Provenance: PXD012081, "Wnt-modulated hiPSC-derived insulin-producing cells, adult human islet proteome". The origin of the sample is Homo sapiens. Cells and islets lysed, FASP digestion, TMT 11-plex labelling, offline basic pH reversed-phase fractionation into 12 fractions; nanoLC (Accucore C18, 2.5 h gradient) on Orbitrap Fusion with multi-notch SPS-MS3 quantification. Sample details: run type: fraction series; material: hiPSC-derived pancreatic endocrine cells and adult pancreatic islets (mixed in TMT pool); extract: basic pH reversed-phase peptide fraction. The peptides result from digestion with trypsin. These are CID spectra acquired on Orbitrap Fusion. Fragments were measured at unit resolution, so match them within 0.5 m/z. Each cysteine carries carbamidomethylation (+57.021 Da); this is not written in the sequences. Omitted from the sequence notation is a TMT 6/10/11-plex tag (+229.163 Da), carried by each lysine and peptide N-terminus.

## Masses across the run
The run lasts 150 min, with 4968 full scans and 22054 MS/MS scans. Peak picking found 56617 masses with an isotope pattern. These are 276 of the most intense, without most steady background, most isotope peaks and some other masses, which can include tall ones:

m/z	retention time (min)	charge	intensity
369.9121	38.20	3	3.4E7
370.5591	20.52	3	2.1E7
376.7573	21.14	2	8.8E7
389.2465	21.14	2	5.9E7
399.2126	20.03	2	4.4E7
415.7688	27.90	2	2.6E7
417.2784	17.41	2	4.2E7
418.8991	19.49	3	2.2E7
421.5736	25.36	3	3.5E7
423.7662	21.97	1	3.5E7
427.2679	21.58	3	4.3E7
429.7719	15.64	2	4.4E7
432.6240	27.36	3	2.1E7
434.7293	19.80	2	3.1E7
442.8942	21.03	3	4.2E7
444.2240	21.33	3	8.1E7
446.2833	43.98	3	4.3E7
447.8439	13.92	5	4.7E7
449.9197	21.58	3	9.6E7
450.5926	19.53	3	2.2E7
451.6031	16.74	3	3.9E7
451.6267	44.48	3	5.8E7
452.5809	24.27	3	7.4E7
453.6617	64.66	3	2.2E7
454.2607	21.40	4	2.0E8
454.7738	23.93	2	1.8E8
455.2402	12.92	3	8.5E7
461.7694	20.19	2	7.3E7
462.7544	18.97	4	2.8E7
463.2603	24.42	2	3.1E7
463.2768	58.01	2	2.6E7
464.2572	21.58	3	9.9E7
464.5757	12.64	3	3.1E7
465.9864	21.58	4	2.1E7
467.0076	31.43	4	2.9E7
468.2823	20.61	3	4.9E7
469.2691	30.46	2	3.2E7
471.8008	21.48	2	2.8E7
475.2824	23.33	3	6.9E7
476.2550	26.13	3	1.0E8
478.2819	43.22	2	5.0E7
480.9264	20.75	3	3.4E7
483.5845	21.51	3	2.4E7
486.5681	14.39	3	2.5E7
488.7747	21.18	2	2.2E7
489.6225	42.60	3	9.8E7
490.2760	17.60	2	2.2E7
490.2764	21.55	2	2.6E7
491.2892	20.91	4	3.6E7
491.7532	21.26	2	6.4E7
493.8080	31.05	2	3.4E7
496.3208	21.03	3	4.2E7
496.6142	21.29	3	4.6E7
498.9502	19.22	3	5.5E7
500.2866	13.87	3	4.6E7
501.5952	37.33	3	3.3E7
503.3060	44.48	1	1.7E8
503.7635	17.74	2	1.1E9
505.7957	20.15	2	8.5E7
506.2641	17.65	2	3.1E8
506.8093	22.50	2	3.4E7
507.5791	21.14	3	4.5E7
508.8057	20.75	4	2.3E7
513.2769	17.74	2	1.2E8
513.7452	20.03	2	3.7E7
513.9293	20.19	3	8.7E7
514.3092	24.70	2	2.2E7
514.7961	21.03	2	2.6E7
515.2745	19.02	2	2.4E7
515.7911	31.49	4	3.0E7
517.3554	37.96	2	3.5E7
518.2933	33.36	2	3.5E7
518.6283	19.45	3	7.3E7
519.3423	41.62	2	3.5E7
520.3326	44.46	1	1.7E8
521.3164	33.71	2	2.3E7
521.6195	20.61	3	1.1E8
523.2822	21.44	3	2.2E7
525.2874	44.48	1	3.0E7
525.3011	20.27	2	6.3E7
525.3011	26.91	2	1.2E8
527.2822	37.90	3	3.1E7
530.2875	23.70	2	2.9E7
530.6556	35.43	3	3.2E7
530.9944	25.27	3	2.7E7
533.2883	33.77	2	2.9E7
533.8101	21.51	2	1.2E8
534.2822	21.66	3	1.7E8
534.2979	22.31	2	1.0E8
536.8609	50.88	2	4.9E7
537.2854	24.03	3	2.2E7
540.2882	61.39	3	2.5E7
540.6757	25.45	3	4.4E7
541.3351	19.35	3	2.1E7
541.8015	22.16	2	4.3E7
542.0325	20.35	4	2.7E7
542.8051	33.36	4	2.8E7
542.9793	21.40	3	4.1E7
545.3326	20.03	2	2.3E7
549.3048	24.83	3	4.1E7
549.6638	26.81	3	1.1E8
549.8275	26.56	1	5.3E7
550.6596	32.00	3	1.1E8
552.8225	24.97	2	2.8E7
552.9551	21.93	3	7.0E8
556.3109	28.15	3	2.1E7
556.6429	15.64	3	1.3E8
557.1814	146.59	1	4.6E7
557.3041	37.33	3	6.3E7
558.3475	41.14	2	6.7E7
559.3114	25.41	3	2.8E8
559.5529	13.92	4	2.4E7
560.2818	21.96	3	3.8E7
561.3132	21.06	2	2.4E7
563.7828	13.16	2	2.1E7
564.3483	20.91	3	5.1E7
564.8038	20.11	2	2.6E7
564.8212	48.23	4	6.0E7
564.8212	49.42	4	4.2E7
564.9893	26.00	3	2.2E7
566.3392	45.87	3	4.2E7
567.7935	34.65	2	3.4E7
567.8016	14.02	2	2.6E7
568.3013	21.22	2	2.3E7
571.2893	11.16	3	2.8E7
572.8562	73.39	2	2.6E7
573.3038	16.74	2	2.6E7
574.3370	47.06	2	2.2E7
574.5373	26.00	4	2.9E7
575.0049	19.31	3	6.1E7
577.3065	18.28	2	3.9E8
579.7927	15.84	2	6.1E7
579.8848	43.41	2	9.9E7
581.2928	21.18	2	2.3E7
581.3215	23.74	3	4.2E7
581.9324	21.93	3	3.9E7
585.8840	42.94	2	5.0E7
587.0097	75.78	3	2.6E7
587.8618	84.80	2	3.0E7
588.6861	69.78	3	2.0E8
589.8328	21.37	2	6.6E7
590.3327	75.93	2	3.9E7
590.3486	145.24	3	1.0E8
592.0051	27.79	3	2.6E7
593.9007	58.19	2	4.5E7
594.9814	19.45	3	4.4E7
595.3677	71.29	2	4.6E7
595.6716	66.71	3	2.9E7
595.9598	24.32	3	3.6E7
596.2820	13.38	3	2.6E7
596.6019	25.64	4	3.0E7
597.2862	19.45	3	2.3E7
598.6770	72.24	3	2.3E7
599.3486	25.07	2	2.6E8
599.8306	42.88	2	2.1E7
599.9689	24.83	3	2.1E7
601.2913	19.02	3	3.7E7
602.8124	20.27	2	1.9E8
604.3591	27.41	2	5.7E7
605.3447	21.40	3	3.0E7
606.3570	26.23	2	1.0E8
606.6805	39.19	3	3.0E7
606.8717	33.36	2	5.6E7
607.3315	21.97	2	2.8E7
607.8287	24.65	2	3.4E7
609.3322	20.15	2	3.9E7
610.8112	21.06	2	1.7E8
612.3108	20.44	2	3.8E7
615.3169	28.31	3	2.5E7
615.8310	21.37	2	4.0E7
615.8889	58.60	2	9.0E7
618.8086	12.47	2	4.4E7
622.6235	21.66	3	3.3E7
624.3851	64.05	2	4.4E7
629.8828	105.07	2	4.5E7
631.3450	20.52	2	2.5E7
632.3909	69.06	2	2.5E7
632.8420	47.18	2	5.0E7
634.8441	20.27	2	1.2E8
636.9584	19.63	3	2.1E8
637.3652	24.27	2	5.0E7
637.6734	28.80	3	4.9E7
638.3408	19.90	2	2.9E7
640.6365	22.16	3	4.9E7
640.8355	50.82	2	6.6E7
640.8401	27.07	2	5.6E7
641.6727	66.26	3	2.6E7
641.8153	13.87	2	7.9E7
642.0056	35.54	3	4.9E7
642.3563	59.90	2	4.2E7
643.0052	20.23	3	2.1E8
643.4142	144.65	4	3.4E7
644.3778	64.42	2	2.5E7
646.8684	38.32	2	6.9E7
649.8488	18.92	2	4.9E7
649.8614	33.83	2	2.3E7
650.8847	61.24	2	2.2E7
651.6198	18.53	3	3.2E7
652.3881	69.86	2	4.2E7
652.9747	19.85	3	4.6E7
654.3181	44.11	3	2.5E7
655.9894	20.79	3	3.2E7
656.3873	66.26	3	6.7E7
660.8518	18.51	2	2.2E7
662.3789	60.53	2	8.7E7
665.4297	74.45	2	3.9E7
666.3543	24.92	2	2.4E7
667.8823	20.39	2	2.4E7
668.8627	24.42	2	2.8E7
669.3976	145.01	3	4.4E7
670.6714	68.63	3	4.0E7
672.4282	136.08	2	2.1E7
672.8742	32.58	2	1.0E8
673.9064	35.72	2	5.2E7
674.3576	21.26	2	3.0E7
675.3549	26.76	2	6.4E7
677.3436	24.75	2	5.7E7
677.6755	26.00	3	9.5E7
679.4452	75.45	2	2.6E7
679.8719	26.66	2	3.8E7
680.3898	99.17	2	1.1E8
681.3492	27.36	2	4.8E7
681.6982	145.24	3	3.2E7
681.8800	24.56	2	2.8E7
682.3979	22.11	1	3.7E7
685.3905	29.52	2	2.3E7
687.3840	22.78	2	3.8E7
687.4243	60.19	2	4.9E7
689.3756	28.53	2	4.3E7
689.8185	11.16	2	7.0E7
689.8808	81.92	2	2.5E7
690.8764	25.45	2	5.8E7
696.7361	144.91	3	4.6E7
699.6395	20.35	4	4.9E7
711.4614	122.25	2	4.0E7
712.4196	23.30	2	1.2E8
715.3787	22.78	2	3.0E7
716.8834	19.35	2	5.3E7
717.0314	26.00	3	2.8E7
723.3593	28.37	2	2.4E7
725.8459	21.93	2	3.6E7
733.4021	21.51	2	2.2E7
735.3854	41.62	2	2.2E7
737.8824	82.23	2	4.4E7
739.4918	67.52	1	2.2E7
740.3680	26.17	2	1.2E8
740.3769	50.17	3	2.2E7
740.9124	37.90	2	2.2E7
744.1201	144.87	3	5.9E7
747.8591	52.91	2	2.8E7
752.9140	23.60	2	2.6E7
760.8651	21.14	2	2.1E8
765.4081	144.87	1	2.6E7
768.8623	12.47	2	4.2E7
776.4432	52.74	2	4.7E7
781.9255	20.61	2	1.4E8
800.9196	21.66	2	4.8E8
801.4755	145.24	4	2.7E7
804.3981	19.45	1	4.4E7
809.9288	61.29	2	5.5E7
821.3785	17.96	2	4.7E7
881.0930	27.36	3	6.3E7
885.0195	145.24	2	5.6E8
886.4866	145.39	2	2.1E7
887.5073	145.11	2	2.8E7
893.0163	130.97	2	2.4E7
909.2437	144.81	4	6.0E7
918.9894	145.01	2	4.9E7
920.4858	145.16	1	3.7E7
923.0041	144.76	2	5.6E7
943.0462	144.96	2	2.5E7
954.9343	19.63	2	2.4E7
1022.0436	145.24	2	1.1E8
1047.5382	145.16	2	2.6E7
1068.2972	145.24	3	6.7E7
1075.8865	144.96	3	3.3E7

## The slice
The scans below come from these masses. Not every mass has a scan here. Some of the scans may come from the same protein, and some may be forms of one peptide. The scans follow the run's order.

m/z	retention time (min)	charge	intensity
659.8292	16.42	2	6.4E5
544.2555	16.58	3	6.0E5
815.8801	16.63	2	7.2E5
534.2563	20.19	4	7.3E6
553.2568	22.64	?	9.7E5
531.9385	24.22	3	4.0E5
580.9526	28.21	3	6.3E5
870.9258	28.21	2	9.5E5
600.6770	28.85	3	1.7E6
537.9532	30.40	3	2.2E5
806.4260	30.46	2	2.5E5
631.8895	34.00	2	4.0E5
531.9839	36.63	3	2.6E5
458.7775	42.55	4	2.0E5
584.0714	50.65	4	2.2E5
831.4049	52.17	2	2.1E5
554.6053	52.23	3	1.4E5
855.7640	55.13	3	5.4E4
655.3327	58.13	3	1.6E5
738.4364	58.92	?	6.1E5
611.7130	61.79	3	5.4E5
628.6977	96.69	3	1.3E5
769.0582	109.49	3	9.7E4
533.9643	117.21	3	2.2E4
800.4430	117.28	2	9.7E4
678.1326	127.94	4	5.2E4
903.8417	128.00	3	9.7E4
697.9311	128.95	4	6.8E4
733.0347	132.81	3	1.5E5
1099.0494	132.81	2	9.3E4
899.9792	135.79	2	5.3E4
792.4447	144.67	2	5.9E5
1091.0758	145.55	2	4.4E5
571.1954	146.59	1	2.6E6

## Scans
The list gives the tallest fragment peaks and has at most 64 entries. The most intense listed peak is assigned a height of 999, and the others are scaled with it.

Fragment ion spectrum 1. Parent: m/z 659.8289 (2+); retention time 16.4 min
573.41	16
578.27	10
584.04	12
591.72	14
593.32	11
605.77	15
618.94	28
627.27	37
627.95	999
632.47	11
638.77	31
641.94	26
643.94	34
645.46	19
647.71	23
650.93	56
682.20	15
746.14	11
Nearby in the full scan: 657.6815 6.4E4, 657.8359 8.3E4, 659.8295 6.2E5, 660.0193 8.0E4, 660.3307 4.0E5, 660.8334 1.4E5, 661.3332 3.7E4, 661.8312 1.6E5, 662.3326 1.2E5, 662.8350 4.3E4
Annotation: 650.93 precursor-18^2
Ranked matches: {"TLESM[+15.9949]SSYR": "60%", "none of these": "40%"}
From: Bromodomain adjacent to zinc finger domain protein 2A (BAZ2A, Q9UIF9), if the peptide is right

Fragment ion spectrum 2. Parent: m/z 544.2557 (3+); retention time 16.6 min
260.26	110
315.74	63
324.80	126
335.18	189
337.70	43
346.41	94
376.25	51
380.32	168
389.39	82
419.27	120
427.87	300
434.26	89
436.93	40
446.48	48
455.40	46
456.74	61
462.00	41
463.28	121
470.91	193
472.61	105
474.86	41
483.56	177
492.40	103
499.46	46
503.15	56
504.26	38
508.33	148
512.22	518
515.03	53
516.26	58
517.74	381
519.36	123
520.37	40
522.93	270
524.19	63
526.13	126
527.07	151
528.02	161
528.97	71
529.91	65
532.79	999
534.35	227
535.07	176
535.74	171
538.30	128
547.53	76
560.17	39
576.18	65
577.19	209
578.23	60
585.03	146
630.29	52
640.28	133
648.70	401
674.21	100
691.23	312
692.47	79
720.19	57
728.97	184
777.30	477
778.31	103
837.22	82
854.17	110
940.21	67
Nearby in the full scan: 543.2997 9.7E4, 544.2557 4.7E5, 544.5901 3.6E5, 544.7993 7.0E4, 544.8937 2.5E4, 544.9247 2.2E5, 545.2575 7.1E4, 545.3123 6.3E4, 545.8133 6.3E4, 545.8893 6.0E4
Annotation: 335.18 y2 | 463.28 y3 | 577.19 y4 | 691.23 y5 | 346.41 y5^2 | 854.17 y6 | 427.87 y6^2 | 492.40 y7^2 | 434.26 b2 | 777.30 b5 | 389.39 b5^2 | 470.91 b6^2 | 528.02 b7^2 | 585.03 b8^2 | 648.70 b9^2 | 728.97 b10^2 | 560.17 y4-17 | 630.29 b4-18 | 380.32 b5-18^2 | 538.30 precursor-18^3 | 578.23 y4 M+1 | 778.31 b5 M+1
Ranked matches: {"M[+15.9949]GITEYNNQCR": "99%"}
From: Isoleucine--tRNA ligase, cytoplasmic (IARS1, P41252)

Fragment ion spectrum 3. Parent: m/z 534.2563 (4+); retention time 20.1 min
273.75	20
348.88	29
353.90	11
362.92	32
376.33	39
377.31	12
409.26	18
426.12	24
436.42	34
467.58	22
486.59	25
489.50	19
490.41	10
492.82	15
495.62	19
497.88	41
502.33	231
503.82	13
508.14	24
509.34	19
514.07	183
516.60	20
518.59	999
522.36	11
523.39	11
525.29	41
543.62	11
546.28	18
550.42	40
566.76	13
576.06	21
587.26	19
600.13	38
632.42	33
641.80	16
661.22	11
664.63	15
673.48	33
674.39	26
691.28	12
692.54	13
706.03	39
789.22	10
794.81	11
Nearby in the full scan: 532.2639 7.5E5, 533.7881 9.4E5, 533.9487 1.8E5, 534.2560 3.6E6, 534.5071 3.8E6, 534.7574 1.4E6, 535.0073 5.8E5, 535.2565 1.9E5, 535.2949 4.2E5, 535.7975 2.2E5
Annotation: 273.75 y4^2 | 518.59 y8^2 | 632.42 y10^2 | 706.03 y11^2 | 362.92 b4^2 | 436.42 b5^2 | 673.48 b9^2
Ranked matches: {"QQTHM[+15.9949]LDVM[+15.9949]QDHFSR": "99%"}
From: Clusterin (CLU, P10909)

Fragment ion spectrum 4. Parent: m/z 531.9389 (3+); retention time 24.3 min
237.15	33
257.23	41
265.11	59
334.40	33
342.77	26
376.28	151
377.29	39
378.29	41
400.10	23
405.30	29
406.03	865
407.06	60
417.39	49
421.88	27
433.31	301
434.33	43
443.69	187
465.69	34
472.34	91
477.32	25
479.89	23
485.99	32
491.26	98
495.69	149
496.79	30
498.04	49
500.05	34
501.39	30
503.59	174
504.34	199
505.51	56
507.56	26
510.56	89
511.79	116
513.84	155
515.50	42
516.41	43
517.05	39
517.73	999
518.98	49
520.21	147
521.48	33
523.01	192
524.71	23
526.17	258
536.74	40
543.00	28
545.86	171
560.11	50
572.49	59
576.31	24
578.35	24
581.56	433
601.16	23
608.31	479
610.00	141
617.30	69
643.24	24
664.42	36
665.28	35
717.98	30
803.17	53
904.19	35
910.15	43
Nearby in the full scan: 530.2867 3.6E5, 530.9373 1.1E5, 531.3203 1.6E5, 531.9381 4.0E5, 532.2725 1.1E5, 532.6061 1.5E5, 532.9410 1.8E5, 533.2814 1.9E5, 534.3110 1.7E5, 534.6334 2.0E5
Annotation: 376.28 y1 | 433.31 y2 | 504.34 y3 | 643.24 b3 | 545.86 b7^2 | 581.56 b8^2 | 610.00 b9^2 | 443.69 b5-18^2 | 472.34 b6-18^2 | 526.17 precursor-18^3 | 377.29 y1 M+1 | 434.33 y2 M+1 | 505.51 y3 M+1
Ranked matches: {"YSYCTGEAGK": "90%"}
From: Pre-mRNA-splicing factor SLU7 (SLU7, O95391)

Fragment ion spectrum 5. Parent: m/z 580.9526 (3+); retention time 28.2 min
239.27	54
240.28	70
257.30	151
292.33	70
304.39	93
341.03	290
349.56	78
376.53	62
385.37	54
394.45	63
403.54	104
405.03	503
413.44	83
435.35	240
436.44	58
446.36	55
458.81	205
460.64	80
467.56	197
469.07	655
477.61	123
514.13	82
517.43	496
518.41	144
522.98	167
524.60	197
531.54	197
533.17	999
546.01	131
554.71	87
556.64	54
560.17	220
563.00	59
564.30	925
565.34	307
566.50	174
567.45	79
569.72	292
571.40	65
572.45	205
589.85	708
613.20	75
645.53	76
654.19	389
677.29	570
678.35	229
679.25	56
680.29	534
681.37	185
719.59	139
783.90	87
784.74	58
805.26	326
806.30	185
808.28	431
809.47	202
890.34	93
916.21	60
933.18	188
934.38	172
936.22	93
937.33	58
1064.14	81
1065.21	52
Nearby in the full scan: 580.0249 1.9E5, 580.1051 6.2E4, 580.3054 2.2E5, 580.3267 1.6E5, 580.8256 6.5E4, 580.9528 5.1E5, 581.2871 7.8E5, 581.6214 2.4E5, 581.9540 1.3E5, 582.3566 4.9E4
Annotation: 435.35 y3 | 564.30 y4 | 677.29 y5 | 805.26 y6 | 403.54 y6^2 | 467.56 y7^2 | 531.54 y8^2 | 446.36 b2 | 517.43 b3 | 680.29 b4 | 808.28 b5 | 469.07 b6^2 | 533.17 b7^2 | 654.19 b9^2 | 719.59 b10^2 | 783.90 b11^2 | 436.44 y3 M+1 | 518.41 b3 M+1 | 565.34 y4 M+1 | 678.35 y5 M+1 | 681.37 b4 M+1 | 806.30 y6 M+1 | 809.47 b5 M+1
Ranked matches: {"SEAYQQQIEMER": "99%"}
From: Dystonin (DST, Q03001)

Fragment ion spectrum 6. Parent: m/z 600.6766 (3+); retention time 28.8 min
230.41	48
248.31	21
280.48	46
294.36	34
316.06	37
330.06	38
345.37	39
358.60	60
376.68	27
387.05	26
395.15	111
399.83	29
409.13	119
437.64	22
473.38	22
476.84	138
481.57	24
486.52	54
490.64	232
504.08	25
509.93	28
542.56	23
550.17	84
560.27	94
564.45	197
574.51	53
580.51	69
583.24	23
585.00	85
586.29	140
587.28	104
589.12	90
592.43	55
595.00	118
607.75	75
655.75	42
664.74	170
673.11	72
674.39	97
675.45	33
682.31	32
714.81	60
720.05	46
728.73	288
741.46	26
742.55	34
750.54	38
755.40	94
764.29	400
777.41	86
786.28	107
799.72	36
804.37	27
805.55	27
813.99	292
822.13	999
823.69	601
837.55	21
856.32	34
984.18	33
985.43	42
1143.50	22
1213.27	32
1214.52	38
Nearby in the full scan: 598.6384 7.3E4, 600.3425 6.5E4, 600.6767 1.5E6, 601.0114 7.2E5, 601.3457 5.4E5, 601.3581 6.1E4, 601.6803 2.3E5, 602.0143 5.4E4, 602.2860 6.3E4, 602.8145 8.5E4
Annotation: 345.37 y3 | 473.38 y4 | 674.39 y6 | 409.13 b4^2 | 490.64 b5^2 | 664.74 b8^2 | 728.73 b9^2 | 764.29 b10^2 | 755.40 b10-17^2 or b10-18^2 | 595.00 precursor-18^3 | 675.45 y6 M+1
Ranked matches: {"KAGTYFSNQAVR": "99%"}
From: Protein RRP5 homolog (PDCD11, Q14690)

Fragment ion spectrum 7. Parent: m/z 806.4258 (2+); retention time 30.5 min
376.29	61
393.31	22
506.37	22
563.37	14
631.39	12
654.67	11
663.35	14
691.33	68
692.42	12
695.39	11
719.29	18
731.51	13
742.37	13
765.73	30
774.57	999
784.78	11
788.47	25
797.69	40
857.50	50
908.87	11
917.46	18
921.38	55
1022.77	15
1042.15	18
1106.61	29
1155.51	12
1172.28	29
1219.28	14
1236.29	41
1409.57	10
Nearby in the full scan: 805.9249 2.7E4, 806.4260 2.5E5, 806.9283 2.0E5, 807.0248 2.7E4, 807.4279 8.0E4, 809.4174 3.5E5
Annotation: 376.29 y1 | 695.39 y4 | 921.38 y6 | 1106.61 y8 | 393.31 b1 | 506.37 b2 | 691.33 b4 | 788.47 b5 | 917.46 b6 | 797.69 precursor-18^2 | 692.42 b4 M+1
Ranked matches: {"YLGQPEM[+15.9949]GDK": "99%"}
From: Mediator of RNA polymerase II transcription subunit 18 (MED18, Q9BUE0)

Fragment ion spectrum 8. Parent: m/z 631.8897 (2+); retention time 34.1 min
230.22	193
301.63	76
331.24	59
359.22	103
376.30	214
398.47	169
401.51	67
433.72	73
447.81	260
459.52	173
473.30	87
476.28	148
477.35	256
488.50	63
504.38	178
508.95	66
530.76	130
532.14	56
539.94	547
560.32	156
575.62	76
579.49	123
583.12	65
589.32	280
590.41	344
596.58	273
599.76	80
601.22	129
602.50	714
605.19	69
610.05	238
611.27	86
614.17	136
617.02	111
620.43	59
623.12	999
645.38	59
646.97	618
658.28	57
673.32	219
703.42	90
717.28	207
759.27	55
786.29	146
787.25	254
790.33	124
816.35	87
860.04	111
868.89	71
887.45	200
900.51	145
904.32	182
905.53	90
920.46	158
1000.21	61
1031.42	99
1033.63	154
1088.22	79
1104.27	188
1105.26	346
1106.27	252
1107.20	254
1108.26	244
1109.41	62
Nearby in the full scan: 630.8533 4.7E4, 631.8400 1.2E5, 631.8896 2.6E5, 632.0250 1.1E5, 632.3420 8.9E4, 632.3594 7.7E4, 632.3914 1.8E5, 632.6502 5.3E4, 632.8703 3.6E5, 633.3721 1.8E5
Annotation: 376.30 y1 | 477.35 y2 | 590.41 y3 | 703.42 y4 | 359.22 b1 | 473.30 b2 | 560.32 b3 | 673.32 b4 | 786.29 b5 | 887.45 b6 | 331.24 a1 | 532.14 a3 | 645.38 a4 | 623.12 precursor-18^2
Ranked matches: {"ENSIITK": "99%"}
From: Pre-mRNA-splicing factor SLU7 (SLU7, O95391)

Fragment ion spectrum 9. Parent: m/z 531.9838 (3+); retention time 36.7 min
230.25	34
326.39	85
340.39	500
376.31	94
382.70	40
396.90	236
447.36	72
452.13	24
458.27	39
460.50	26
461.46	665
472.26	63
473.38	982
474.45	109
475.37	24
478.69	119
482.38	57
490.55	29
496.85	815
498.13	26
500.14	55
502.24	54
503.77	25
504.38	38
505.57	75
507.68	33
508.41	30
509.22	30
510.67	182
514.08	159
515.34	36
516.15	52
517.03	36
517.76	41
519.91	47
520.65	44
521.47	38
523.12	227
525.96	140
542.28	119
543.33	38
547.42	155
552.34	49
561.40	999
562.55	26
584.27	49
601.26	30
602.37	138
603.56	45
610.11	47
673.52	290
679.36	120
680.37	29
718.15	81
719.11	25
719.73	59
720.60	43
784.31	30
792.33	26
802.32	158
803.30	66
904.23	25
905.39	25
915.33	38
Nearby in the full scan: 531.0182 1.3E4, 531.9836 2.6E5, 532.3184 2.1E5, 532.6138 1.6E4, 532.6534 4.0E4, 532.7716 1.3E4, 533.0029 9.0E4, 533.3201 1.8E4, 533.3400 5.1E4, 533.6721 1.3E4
Annotation: 376.31 y1 | 473.38 y2 | 602.37 y3 | 673.52 y4 | 802.32 y5 | 458.27 y6^2 | 542.28 b4 | 679.36 b5 | 340.39 b5^2 | 396.90 b6^2 | 461.46 b7^2 | 496.85 b8^2 | 561.40 b9^2 | 525.96 precursor-18^3 | 474.45 y2 M+1 | 543.33 b4 M+1 | 603.56 y3 M+1 | 680.37 b5 M+1 | 803.30 y5 M+1
Ranked matches: {"ALGAHLEAEPK": "99%"}
From: Gamma-taxilin (TXLNG, Q9NUQ3)

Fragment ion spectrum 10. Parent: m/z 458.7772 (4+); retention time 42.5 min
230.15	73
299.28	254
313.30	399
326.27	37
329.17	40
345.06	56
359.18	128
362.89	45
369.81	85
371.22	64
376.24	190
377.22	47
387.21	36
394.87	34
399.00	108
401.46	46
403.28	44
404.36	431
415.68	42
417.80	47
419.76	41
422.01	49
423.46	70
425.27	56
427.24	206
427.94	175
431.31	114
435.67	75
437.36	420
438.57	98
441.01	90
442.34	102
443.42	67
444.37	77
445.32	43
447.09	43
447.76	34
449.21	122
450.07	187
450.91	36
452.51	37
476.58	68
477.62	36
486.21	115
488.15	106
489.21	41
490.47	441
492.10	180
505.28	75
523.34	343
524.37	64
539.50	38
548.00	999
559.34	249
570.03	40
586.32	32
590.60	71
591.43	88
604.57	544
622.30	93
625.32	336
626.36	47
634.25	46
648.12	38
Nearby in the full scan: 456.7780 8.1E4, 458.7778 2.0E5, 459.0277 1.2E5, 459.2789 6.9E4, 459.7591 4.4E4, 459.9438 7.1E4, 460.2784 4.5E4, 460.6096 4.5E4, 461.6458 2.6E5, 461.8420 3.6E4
Annotation: 376.24 y1 | 523.34 y2 | 622.30 y3 | 490.47 y4^2 | 548.00 y5^2 | 604.57 y6^2 | 449.21 y7^3 | 492.10 y8^3 | 359.18 b1 | 488.15 b2 | 625.32 b3 | 313.30 b3^2 | 369.81 b4^2 | 427.24 b5^2 | 404.36 b6^3 | 437.36 b7^3 | 377.22 y1 M+1 | 489.21 b2 M+1 | 524.37 y2 M+1 | 626.36 b3 M+1
Ranked matches: {"EEHIDKVFK": "99%"}
From: Gamma-taxilin (TXLNG, Q9NUQ3) (or a close relative)

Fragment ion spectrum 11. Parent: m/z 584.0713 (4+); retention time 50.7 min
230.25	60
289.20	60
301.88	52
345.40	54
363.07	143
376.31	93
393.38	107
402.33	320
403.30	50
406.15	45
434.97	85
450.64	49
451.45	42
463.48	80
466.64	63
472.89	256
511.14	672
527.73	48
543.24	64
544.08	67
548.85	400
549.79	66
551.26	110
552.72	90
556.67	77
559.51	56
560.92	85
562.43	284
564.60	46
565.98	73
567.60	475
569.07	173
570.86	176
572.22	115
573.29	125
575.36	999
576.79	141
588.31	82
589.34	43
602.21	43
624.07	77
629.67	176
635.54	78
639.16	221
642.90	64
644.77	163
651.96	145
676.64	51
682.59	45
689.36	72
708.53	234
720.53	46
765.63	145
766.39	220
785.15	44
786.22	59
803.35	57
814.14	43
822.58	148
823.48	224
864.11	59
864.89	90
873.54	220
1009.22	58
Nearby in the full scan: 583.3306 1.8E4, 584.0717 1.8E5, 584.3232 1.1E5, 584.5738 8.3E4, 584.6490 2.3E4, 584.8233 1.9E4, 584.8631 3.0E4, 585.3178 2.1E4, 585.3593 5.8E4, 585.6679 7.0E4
Annotation: 289.20 y2 | 402.33 y3 | 588.31 y4 | 689.36 y5 | 803.35 y6 | 651.96 b7^2 | 708.53 b8^2 | 472.89 b8^3 | 766.39 b9^2 | 511.14 b9^3 | 873.54 b11^2 | 644.77 b12^3 | 559.51 a1 | 403.30 y3 M+1
Ranked matches: {"KRVEDESLDNTWLNR": "99%"}
From: Cohesin subunit SA-1 (STAG1, Q8WVM7)

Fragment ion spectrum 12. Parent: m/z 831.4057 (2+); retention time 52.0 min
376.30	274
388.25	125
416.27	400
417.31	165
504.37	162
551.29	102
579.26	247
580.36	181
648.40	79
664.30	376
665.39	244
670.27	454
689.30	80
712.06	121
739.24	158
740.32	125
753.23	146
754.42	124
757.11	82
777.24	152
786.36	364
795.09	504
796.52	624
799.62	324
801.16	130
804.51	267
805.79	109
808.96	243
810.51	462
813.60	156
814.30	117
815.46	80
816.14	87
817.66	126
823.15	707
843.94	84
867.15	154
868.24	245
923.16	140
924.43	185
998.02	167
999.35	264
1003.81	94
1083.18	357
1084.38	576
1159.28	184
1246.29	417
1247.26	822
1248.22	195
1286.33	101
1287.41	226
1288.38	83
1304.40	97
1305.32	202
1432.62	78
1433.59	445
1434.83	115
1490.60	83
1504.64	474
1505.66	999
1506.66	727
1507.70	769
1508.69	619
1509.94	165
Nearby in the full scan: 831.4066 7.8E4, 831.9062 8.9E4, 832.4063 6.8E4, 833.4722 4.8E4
Annotation: 376.30 y1 | 504.37 y2 | 664.30 y3 | 795.09 y4 | 923.16 y5 | 1083.18 y6 | 1246.29 y7 | 416.27 b1 | 579.26 b2 | 739.24 b3 | 867.15 b4 | 1286.33 b7 | 388.25 a1 | 551.29 a2 | 823.15 precursor-17^2
Ranked matches: {"WYCQMCQK": "99%"}
From: DNA/RNA-binding protein KIN17 (KIN, O60870)

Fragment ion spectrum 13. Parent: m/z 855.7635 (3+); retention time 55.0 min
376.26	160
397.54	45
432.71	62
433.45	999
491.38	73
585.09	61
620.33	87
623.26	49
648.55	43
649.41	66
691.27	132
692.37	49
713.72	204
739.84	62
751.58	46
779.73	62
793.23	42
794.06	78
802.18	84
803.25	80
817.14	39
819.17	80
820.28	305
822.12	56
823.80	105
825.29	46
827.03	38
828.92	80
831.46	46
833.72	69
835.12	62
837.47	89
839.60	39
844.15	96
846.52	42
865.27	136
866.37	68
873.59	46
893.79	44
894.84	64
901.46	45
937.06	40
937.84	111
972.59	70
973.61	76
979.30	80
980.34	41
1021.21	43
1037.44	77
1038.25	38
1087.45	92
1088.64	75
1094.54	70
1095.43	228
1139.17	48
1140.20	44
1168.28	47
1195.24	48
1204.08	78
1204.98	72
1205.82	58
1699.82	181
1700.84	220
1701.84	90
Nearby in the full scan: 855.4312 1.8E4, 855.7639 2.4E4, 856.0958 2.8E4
Annotation: no ion series assigned
Ranked matches: none found

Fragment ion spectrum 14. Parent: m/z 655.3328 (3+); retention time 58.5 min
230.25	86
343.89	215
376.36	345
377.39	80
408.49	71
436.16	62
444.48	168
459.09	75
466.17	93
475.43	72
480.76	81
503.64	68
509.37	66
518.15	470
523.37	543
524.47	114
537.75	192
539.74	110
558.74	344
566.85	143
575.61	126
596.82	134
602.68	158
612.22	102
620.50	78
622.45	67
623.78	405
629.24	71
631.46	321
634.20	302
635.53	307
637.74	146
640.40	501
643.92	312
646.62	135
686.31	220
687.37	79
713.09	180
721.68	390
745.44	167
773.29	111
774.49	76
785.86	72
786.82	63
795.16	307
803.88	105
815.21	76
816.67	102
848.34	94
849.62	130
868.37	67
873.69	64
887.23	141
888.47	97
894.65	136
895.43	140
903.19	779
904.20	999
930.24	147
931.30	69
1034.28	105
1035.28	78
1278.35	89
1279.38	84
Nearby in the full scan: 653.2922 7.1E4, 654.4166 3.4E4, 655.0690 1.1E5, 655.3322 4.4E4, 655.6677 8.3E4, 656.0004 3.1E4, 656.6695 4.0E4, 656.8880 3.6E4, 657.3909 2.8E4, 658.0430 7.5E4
Annotation: 376.36 y1 | 523.37 y2 | 686.31 y3 | 343.89 y3^2 | 408.49 y4^2 | 539.74 y6^2 | 773.29 b5 | 518.15 b7^2 | 575.61 b8^2 | 721.68 b10^2 | 795.16 b11^2 | 785.86 b11-18^2 | 745.44 a5 | 444.48 b6^2 or b2 | 377.39 y1 M+1 | 524.47 y2 M+1 | 687.37 y3 M+1
Ranked matches: {"LTNSQNFDEYM[+15.9949]K": "99%"}
From: Fatty acid-binding protein, brain (FABP7, O15540)

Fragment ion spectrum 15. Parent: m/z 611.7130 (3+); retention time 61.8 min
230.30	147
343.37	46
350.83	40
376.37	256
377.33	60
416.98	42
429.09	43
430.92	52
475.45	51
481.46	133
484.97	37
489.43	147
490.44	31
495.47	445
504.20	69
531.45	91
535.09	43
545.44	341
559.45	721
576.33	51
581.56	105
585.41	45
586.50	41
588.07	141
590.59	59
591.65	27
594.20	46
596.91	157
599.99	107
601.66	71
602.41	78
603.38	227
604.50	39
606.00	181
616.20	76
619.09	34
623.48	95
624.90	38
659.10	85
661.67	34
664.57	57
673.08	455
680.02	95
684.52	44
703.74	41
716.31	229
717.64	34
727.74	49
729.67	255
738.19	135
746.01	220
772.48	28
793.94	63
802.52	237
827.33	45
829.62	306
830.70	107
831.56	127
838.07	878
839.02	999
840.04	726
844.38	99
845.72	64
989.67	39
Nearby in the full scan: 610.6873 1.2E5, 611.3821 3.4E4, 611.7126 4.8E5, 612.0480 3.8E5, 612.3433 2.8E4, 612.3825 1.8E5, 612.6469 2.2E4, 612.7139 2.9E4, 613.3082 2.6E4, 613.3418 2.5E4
Annotation: 376.37 y1 | 489.43 y2 | 603.38 y3 | 716.31 y4 | 844.38 y5 | 746.01 y8^2 | 343.37 b1 | 989.67 b4 | 495.47 b4^2 | 559.45 b5^2 | 673.08 b7^2 | 729.67 b8^2 | 585.41 y3-18 | 606.00 precursor-18^3 | 377.33 y1 M+1 | 490.44 y2 M+1 | 604.50 y3 M+1
Ranked matches: {"IKCEQLNLK": "99%"}
From: Dystonin (DST, Q03001)

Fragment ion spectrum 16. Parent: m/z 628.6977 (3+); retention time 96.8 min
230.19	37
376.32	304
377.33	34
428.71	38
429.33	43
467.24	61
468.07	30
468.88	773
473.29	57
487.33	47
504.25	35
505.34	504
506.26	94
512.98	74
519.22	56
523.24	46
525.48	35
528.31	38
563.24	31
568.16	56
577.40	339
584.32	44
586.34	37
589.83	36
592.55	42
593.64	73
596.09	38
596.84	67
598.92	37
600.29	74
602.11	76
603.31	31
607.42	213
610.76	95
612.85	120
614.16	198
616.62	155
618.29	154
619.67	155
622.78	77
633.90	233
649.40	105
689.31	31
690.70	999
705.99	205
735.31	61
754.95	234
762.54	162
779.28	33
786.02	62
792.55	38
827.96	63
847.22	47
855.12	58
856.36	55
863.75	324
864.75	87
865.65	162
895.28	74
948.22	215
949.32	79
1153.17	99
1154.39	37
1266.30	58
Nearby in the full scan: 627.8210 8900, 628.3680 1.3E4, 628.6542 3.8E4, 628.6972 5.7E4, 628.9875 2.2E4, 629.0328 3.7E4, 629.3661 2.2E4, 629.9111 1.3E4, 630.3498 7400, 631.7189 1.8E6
Annotation: 614.16 y9^2 | 792.55 y10^2 | 468.88 b4^2 | 519.22 b5^2 | 649.40 b7^2 | 705.99 b8^2 | 762.54 b9^2
Ranked matches: {"AKYDTPYIIWR": "99%"}
From: GRAM domain-containing protein 4 (GRAMD4, Q6IC98)

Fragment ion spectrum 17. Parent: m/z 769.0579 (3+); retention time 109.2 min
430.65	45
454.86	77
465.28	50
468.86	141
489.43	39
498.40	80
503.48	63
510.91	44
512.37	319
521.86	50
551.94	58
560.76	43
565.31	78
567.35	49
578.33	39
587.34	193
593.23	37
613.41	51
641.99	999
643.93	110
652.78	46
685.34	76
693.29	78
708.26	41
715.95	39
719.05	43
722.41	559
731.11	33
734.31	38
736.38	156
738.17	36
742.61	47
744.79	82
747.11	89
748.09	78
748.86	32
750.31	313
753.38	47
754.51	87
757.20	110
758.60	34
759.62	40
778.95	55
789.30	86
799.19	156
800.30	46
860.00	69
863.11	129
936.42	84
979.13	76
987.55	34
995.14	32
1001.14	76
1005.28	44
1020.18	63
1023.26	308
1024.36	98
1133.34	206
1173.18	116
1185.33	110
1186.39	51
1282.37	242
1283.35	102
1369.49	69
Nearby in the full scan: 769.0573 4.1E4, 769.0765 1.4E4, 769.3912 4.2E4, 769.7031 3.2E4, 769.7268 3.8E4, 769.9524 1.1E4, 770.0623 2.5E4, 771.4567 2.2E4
Annotation: 789.30 y6 | 1185.33 y10 | 593.23 y10^2 | 1282.37 y11 | 641.99 y11^2 | 1369.49 y12 | 685.34 y12^2 | 799.19 b6 | 936.42 b7 | 468.86 b7^2 | 1023.26 b8 | 512.37 b8^2 | 560.76 b9^2 | 758.60 b13^2 | 744.79 y13-18^2 | 1005.28 b8-18 | 643.93 b11-18^2 | 800.30 b6 M+1 | 1024.36 b8 M+1 | 1186.39 y10 M+1 | 1283.35 y11 M+1
Ranked matches: {"TPAGGWHSPPSPDMQELLR": "90%"}
From: WD repeat-containing protein 81 (WDR81, Q562E7)

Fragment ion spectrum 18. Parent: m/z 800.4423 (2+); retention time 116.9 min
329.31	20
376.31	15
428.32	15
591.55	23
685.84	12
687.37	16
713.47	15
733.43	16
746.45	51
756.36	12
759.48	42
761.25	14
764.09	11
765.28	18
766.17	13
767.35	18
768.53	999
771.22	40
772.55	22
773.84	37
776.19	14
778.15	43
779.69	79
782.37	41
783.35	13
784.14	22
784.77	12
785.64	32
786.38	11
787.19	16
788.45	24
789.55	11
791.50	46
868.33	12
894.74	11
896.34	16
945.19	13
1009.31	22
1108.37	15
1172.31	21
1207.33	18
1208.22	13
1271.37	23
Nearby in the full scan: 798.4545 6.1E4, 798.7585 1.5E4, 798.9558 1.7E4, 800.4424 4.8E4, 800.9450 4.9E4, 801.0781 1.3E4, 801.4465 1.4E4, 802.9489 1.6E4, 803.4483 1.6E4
Annotation: 1172.31 y10 | 1271.37 y11 | 329.31 b1 | 791.50 precursor-18^2
Ranked matches: {"VVYSAFLM[+15.9949]ATPR": "90%"}
From: 116 kDa U5 small nuclear ribonucleoprotein component (EFTUD2, Q15029)

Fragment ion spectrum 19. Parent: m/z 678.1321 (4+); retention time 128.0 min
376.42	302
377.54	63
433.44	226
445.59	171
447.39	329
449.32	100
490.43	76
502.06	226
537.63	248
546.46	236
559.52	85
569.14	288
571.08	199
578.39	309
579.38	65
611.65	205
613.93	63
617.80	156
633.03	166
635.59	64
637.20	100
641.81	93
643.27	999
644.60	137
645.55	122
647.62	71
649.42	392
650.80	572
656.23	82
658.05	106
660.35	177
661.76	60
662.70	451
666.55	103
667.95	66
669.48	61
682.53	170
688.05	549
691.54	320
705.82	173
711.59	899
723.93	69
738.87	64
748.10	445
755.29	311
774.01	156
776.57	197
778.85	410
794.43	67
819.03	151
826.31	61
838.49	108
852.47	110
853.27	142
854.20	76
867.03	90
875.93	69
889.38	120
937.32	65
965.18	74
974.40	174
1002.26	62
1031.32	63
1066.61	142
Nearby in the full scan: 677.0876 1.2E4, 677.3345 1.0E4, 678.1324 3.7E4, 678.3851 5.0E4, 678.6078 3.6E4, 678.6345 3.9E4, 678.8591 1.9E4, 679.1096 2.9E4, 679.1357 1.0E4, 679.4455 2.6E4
Annotation: 376.42 y1 | 447.39 y2 | 578.39 y3 | 649.42 y4 | 819.03 y10^2 | 776.57 b5 | 617.80 b9^2 | 853.27 b11^2 | 1031.32 b14^2 | 1066.61 b15^2 | 445.59 b6^2 or b2 | 377.54 y1 M+1 | 579.38 y3 M+1
Ranked matches: {"NTPSFLIACNKQDIAMAK": "99%"}
From: Signal recognition particle receptor subunit beta (SRPRB, Q9Y5M8)

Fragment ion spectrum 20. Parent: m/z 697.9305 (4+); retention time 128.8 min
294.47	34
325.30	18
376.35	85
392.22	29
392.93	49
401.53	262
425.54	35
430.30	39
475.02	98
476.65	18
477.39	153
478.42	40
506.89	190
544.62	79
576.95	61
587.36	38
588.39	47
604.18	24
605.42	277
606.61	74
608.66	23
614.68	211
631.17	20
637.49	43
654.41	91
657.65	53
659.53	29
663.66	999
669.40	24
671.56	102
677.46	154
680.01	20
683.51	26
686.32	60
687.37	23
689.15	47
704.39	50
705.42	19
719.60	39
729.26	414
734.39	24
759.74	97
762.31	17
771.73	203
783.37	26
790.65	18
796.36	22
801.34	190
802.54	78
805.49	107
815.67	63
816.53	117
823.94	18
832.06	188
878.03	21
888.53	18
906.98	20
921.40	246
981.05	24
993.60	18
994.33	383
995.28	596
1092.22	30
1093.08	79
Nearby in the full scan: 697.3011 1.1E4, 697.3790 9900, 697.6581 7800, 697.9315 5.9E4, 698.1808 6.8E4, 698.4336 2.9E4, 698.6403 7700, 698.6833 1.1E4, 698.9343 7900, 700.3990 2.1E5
Annotation: 376.35 y1 | 477.39 y2 | 605.42 y3 | 704.39 y4 | 475.02 y6^2 | 637.49 b5^2 | 759.74 b7^2 | 921.40 b10^2 | 614.68 b10^3 | 729.26 b13^3 | 771.73 b14^3 | 805.49 b15^3 | 587.36 y3-18 | 588.39 y3-17 | 401.53 b3^2 or y5^2 | 663.66 y13^3 or b11^3 | 994.33 y13^2 or b11^2 | 478.42 y2 M+1 | 606.61 y3 M+1 | 705.42 y4 M+1
Ranked matches: {"TLKKDEDIPLFPVQTK": "99%"}
From: ATP-dependent RNA helicase DDX24 (DDX24, Q9GZR7)

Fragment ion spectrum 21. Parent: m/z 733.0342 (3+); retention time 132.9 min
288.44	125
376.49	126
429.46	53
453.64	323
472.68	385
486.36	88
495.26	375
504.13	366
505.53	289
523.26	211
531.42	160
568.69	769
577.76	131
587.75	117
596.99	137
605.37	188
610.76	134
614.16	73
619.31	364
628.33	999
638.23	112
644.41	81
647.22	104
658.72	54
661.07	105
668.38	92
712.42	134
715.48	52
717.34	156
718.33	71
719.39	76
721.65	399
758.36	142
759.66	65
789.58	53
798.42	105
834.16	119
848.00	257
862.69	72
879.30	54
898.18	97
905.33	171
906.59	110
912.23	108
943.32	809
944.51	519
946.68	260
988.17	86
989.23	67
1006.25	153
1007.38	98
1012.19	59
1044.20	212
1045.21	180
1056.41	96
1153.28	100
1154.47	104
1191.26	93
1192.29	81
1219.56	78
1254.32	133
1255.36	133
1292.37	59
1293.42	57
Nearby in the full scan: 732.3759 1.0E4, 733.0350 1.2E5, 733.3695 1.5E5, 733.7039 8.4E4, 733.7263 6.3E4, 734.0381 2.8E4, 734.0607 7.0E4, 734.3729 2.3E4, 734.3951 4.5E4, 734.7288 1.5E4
Annotation: 717.34 y6 | 943.32 y8 | 472.68 y8^2 | 1044.20 y9 | 523.26 y9^2 | 1191.26 y10 | 1292.37 y11 | 647.22 y11^2 | 644.41 b4 | 758.36 b5 | 905.33 b6 | 1006.25 b7 | 1153.28 b8 | 577.76 b8^2 | 1254.32 b9 | 834.16 b12^2 | 862.69 b13^2 | 898.18 b14^2 | 1012.19 b16^2 | 718.33 y6 M+1 | 944.51 y8 M+1 | 1007.38 b7 M+1 | 1045.21 y9 M+1 | 1192.29 y10 M+1 | 1293.42 y11 M+1
Ranked matches: {"QASQNFTFTPEWGADLR": "99%"}
From: Asparaginyl-tRNA synthetase (NARS2, Q96I59)

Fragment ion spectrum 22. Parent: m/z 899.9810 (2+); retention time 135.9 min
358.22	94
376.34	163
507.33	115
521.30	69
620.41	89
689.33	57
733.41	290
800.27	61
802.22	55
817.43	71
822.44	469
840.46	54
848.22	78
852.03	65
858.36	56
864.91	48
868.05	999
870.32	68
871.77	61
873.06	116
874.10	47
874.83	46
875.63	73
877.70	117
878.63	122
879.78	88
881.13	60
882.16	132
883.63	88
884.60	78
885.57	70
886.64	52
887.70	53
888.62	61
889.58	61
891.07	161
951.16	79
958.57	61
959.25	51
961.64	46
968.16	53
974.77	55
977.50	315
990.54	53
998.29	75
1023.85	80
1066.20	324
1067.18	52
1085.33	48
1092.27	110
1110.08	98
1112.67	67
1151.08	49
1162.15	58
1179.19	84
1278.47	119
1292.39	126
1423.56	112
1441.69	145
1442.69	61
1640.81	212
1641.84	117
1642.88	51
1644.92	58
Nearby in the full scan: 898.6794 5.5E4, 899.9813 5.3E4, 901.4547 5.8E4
Annotation: 376.34 y1 | 507.33 y2 | 620.41 y3 | 733.41 y4 | 977.50 y6 | 1092.27 y7 | 1278.47 y8 | 1441.69 y9 | 521.30 b2 | 822.44 b4 | 1066.20 b6 | 1292.39 b8 | 1423.56 b9 | 689.33 b3-18 | 358.22 b1 or y1-18 | 891.07 precursor-18^2 | 1067.18 b6 M+1 | 1442.69 y9 M+1
Ranked matches: {"QYWDEDLLMK": "99%"}
From: Secretogranin-2 (SCG2, P13521)

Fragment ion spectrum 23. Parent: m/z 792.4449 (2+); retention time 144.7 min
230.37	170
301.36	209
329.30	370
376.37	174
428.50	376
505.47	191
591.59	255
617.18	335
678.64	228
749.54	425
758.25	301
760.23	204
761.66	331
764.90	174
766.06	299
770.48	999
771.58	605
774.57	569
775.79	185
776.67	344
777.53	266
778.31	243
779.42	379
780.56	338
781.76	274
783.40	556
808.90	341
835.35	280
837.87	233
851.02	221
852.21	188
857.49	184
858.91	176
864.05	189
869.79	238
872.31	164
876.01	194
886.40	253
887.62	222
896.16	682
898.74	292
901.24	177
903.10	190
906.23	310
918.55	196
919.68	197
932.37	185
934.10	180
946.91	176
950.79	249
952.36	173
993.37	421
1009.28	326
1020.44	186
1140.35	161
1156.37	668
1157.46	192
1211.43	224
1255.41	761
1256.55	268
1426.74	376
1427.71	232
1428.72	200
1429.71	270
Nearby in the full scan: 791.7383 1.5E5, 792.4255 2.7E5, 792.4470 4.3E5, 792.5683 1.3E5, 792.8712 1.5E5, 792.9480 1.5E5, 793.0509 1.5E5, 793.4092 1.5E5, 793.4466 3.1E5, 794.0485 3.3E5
Compared with scan 18, the neutral mass is about 15.99 Da lighter. The peaks in common include scan 18's b1. Moved by the same mass: that scan's y10 to 1156.37, y11 to 1255.41.
Annotation: 835.35 y7 | 906.23 y8 | 993.37 y9 | 1156.37 y10 | 1255.41 y11 | 329.30 b1 | 896.16 b6 | 1009.28 b7 | 1140.35 b8 | 1211.43 b9 | 783.40 precursor-18^2 | 1157.46 y10 M+1 | 1256.55 y11 M+1
Ranked matches: {"VVYSAFLMATPR": "99%"}
From: 116 kDa U5 small nuclear ribonucleoprotein component (EFTUD2, Q15029)

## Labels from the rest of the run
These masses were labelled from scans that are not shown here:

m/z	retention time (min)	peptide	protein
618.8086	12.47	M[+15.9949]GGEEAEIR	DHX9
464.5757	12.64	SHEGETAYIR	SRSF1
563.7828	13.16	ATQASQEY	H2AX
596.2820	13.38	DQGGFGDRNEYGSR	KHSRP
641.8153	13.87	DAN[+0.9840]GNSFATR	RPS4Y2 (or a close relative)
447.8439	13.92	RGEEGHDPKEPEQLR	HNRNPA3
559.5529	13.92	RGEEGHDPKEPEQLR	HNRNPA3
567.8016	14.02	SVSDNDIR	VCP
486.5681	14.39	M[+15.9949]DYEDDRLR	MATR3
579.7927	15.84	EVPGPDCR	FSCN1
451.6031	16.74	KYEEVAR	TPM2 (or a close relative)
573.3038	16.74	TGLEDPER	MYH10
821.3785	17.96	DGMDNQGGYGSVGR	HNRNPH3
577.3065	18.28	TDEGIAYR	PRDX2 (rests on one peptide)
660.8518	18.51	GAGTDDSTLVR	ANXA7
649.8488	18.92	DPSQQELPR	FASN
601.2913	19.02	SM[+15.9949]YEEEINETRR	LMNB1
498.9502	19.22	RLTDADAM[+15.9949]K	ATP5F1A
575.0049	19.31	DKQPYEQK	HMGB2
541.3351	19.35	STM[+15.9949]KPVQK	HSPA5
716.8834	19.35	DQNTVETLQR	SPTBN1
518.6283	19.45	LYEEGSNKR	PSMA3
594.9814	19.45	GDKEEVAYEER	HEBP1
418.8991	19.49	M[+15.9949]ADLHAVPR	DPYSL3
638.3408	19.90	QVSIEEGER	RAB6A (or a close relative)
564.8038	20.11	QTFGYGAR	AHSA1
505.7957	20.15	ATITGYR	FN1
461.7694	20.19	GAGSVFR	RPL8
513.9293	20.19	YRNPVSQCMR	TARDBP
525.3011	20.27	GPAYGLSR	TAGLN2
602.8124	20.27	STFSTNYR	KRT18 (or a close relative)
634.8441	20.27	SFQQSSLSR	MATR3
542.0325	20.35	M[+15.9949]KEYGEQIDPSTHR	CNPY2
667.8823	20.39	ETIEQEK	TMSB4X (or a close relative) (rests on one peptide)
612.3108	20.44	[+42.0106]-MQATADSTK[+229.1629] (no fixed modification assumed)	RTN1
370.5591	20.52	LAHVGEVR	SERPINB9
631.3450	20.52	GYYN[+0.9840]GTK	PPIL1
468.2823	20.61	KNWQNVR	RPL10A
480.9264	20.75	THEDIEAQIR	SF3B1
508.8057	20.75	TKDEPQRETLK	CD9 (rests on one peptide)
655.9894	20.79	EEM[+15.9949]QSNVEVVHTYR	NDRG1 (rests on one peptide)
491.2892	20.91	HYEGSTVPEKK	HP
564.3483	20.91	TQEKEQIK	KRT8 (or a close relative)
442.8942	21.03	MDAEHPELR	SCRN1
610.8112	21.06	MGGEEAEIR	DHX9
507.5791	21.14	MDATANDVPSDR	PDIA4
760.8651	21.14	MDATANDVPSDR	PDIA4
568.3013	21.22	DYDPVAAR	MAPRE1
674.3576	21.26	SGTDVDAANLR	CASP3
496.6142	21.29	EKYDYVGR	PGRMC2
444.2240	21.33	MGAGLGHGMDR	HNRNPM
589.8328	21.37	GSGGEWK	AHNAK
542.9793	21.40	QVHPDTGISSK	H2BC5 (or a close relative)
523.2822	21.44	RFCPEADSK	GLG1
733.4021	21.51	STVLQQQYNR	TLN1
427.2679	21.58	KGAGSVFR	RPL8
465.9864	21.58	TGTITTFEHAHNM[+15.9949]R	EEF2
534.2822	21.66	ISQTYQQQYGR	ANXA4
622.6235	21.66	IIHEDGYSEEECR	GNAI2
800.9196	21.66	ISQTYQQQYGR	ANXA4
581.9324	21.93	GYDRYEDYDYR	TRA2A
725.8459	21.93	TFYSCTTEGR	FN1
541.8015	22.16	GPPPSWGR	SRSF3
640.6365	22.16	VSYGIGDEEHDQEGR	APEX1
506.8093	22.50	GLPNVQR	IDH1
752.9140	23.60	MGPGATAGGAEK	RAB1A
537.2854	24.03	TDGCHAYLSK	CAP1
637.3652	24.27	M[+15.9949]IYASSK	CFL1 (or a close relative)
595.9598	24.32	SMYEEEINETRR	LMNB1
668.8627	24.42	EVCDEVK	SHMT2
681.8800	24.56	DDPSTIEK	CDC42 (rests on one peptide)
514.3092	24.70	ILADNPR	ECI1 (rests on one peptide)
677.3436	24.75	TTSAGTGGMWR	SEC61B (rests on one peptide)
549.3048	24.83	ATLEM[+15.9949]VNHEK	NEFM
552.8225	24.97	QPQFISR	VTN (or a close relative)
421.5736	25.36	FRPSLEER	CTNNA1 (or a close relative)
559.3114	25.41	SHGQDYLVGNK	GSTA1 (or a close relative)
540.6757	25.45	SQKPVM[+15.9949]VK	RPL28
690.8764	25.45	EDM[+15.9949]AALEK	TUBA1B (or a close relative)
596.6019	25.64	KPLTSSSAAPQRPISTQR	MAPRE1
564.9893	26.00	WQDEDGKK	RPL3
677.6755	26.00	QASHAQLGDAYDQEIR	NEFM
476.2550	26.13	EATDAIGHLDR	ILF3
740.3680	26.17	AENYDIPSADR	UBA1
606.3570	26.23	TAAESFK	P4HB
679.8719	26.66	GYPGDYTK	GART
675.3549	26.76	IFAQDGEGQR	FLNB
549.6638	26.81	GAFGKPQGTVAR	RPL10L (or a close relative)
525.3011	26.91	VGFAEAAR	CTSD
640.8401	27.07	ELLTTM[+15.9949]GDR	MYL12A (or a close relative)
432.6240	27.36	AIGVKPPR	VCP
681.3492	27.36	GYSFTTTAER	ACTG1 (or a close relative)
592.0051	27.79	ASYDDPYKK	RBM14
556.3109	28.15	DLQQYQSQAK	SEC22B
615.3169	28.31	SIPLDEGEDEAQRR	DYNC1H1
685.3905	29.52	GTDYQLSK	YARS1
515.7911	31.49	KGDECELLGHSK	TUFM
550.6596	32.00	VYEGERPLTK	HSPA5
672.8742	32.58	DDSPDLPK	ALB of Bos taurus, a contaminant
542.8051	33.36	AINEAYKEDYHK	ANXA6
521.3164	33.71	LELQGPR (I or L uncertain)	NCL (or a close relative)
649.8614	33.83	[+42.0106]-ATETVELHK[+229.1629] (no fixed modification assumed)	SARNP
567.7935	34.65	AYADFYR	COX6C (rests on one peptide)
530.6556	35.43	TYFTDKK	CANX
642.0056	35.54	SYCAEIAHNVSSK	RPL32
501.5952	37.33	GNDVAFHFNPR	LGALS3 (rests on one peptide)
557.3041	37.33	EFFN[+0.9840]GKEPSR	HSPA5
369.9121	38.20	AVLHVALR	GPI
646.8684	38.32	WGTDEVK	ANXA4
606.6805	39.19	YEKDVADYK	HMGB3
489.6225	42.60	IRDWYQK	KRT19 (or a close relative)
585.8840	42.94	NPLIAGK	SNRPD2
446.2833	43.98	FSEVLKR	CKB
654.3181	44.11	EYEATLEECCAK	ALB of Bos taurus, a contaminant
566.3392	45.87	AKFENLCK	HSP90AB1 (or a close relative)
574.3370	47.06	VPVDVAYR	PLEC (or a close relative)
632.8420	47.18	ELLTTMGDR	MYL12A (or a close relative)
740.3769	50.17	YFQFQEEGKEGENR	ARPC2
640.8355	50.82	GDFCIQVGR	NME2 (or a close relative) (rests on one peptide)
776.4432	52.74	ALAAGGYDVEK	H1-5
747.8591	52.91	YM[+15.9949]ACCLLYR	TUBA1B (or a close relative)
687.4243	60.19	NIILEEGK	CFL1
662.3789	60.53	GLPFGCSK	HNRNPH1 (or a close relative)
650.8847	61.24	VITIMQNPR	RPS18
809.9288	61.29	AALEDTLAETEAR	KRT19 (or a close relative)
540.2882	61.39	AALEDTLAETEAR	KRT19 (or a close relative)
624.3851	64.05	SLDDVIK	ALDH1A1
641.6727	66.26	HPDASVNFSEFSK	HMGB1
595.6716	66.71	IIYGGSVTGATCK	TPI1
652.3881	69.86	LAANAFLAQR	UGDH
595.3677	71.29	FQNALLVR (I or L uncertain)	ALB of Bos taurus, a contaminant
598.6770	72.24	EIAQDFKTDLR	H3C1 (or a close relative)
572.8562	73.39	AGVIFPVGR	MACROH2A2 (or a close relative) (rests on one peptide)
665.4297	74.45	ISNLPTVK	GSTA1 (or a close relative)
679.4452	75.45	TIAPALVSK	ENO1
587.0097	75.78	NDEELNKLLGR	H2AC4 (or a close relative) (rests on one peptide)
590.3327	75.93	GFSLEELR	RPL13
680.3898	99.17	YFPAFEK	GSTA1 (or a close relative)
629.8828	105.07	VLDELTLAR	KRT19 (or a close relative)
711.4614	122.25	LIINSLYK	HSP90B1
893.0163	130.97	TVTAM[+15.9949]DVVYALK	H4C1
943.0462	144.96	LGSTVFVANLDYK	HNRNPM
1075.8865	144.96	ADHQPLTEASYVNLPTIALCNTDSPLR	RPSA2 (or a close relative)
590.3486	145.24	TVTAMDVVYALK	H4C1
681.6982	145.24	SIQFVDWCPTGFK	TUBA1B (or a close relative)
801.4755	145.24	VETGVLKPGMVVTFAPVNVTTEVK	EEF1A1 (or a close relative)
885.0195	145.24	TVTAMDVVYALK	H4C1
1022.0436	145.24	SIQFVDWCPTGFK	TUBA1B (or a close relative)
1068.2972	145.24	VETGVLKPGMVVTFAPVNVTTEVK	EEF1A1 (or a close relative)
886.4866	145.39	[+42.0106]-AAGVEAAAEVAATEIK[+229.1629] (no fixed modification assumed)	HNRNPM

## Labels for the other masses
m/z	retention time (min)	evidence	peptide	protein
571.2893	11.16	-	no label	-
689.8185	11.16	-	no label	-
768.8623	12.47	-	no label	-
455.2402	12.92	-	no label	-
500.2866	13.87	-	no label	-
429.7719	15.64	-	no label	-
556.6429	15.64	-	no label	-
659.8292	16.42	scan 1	TLESM[+15.9949]SSYR (uncertain)	BAZ2A, if the peptide is right
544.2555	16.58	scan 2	M[+15.9949]GITEYNNQCR	IARS1
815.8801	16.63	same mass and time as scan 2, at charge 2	M[+15.9949]GITEYNNQCR	IARS1
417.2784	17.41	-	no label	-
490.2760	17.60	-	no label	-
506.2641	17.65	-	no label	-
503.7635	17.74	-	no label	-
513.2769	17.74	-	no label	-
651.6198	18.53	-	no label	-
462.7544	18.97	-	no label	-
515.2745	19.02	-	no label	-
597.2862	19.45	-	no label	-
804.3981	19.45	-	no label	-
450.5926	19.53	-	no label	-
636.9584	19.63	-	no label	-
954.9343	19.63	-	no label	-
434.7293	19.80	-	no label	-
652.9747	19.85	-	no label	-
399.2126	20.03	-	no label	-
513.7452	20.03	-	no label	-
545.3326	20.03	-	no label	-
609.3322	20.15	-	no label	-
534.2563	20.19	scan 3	QQTHM[+15.9949]LDVM[+15.9949]QDHFSR	CLU
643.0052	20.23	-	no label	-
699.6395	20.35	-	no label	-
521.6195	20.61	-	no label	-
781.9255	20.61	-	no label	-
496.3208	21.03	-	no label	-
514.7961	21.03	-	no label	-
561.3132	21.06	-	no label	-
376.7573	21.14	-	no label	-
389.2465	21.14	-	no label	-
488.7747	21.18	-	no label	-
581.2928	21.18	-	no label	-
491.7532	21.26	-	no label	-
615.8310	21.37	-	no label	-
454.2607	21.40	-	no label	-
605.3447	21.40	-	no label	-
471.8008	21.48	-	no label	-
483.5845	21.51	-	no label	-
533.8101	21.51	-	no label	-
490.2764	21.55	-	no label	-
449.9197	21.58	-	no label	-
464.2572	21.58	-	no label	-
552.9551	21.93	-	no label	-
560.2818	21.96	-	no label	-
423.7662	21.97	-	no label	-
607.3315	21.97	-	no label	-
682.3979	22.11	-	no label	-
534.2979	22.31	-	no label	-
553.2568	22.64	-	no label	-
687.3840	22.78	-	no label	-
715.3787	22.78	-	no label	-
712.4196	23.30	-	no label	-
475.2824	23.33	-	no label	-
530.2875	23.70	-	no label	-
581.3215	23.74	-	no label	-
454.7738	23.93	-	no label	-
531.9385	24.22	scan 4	YSYCTGEAGK	SLU7
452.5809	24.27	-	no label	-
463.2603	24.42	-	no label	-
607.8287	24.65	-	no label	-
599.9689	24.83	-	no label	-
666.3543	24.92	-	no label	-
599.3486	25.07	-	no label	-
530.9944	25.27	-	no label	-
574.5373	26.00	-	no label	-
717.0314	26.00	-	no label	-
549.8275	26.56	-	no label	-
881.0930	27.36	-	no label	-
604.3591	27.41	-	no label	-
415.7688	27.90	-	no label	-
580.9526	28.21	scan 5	SEAYQQQIEMER	DST
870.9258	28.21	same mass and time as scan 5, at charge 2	SEAYQQQIEMER	DST
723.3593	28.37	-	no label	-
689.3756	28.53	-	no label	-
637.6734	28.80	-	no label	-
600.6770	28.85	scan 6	KAGTYFSNQAVR	PDCD11
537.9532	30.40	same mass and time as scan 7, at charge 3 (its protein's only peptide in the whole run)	YLGQPEM[+15.9949]GDK	MED18 (rests on one peptide)
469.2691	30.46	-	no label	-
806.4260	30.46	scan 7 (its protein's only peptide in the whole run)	YLGQPEM[+15.9949]GDK	MED18 (rests on one peptide)
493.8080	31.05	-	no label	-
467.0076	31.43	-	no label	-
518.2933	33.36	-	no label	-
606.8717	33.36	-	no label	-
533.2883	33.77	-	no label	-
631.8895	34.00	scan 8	ENSIITK	SLU7
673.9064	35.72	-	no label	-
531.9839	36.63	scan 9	ALGAHLEAEPK	TXLNG
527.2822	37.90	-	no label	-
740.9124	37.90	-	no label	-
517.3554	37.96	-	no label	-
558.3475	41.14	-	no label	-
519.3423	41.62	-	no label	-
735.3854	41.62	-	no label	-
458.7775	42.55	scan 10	EEHIDKVFK	TXLNG (or a close relative)
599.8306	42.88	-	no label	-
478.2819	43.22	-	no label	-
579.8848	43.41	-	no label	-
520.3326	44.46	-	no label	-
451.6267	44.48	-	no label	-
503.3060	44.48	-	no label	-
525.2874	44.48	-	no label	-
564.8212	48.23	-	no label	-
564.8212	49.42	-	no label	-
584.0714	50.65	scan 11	KRVEDESLDNTWLNR	STAG1
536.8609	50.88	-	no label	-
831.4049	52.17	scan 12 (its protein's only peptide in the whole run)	WYCQMCQK	KIN (rests on one peptide)
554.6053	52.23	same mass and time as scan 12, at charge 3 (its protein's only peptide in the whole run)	WYCQMCQK	KIN (rests on one peptide)
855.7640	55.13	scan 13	no label	-
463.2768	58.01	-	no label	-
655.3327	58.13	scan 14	LTNSQNFDEYM[+15.9949]K	FABP7
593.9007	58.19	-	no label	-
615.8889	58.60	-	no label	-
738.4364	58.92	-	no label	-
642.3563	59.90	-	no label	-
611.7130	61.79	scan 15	IKCEQLNLK	DST
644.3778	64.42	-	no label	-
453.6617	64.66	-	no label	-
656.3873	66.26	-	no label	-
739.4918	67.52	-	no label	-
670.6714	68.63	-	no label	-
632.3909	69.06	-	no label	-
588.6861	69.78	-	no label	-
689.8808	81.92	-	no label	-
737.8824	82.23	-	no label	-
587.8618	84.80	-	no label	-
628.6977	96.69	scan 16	AKYDTPYIIWR	GRAMD4
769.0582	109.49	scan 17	TPAGGWHSPPSPDMQELLR	WDR81
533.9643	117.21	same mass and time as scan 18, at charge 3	VVYSAFLM[+15.9949]ATPR	EFTUD2
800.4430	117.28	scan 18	VVYSAFLM[+15.9949]ATPR	EFTUD2
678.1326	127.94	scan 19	NTPSFLIACNKQDIAMAK	SRPRB
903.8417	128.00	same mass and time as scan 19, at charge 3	NTPSFLIACNKQDIAMAK	SRPRB
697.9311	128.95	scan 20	TLKKDEDIPLFPVQTK	DDX24
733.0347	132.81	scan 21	QASQNFTFTPEWGADLR	NARS2
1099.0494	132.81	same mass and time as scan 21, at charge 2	QASQNFTFTPEWGADLR	NARS2
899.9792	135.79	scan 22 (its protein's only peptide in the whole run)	QYWDEDLLMK	SCG2 (rests on one peptide)
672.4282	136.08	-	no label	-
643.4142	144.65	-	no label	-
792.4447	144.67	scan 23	VVYSAFLMATPR	EFTUD2
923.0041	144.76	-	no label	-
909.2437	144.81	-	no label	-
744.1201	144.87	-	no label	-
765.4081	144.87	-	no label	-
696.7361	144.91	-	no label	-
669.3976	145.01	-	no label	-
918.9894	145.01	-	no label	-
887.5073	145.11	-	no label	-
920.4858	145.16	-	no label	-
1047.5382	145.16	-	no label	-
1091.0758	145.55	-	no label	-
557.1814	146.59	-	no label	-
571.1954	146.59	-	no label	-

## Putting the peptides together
- Scans 4 and 8: 2 peptides of Pre-mRNA-splicing factor SLU7 (SLU7, O95391). These scans cover residues 108-114 and 452-461 of its 586 residues.
- Scans 5 and 15: 2 peptides of Dystonin (DST, Q03001). These scans cover residues 3735-3743 and 6315-6326 of its 7570 residues.
- Scans 9 and 10: 2 peptides of Gamma-taxilin (TXLNG, Q9NUQ3). These scans cover residues 287-295 and 496-506 of its 528 residues. 1 of the peptides could also come from a close relative.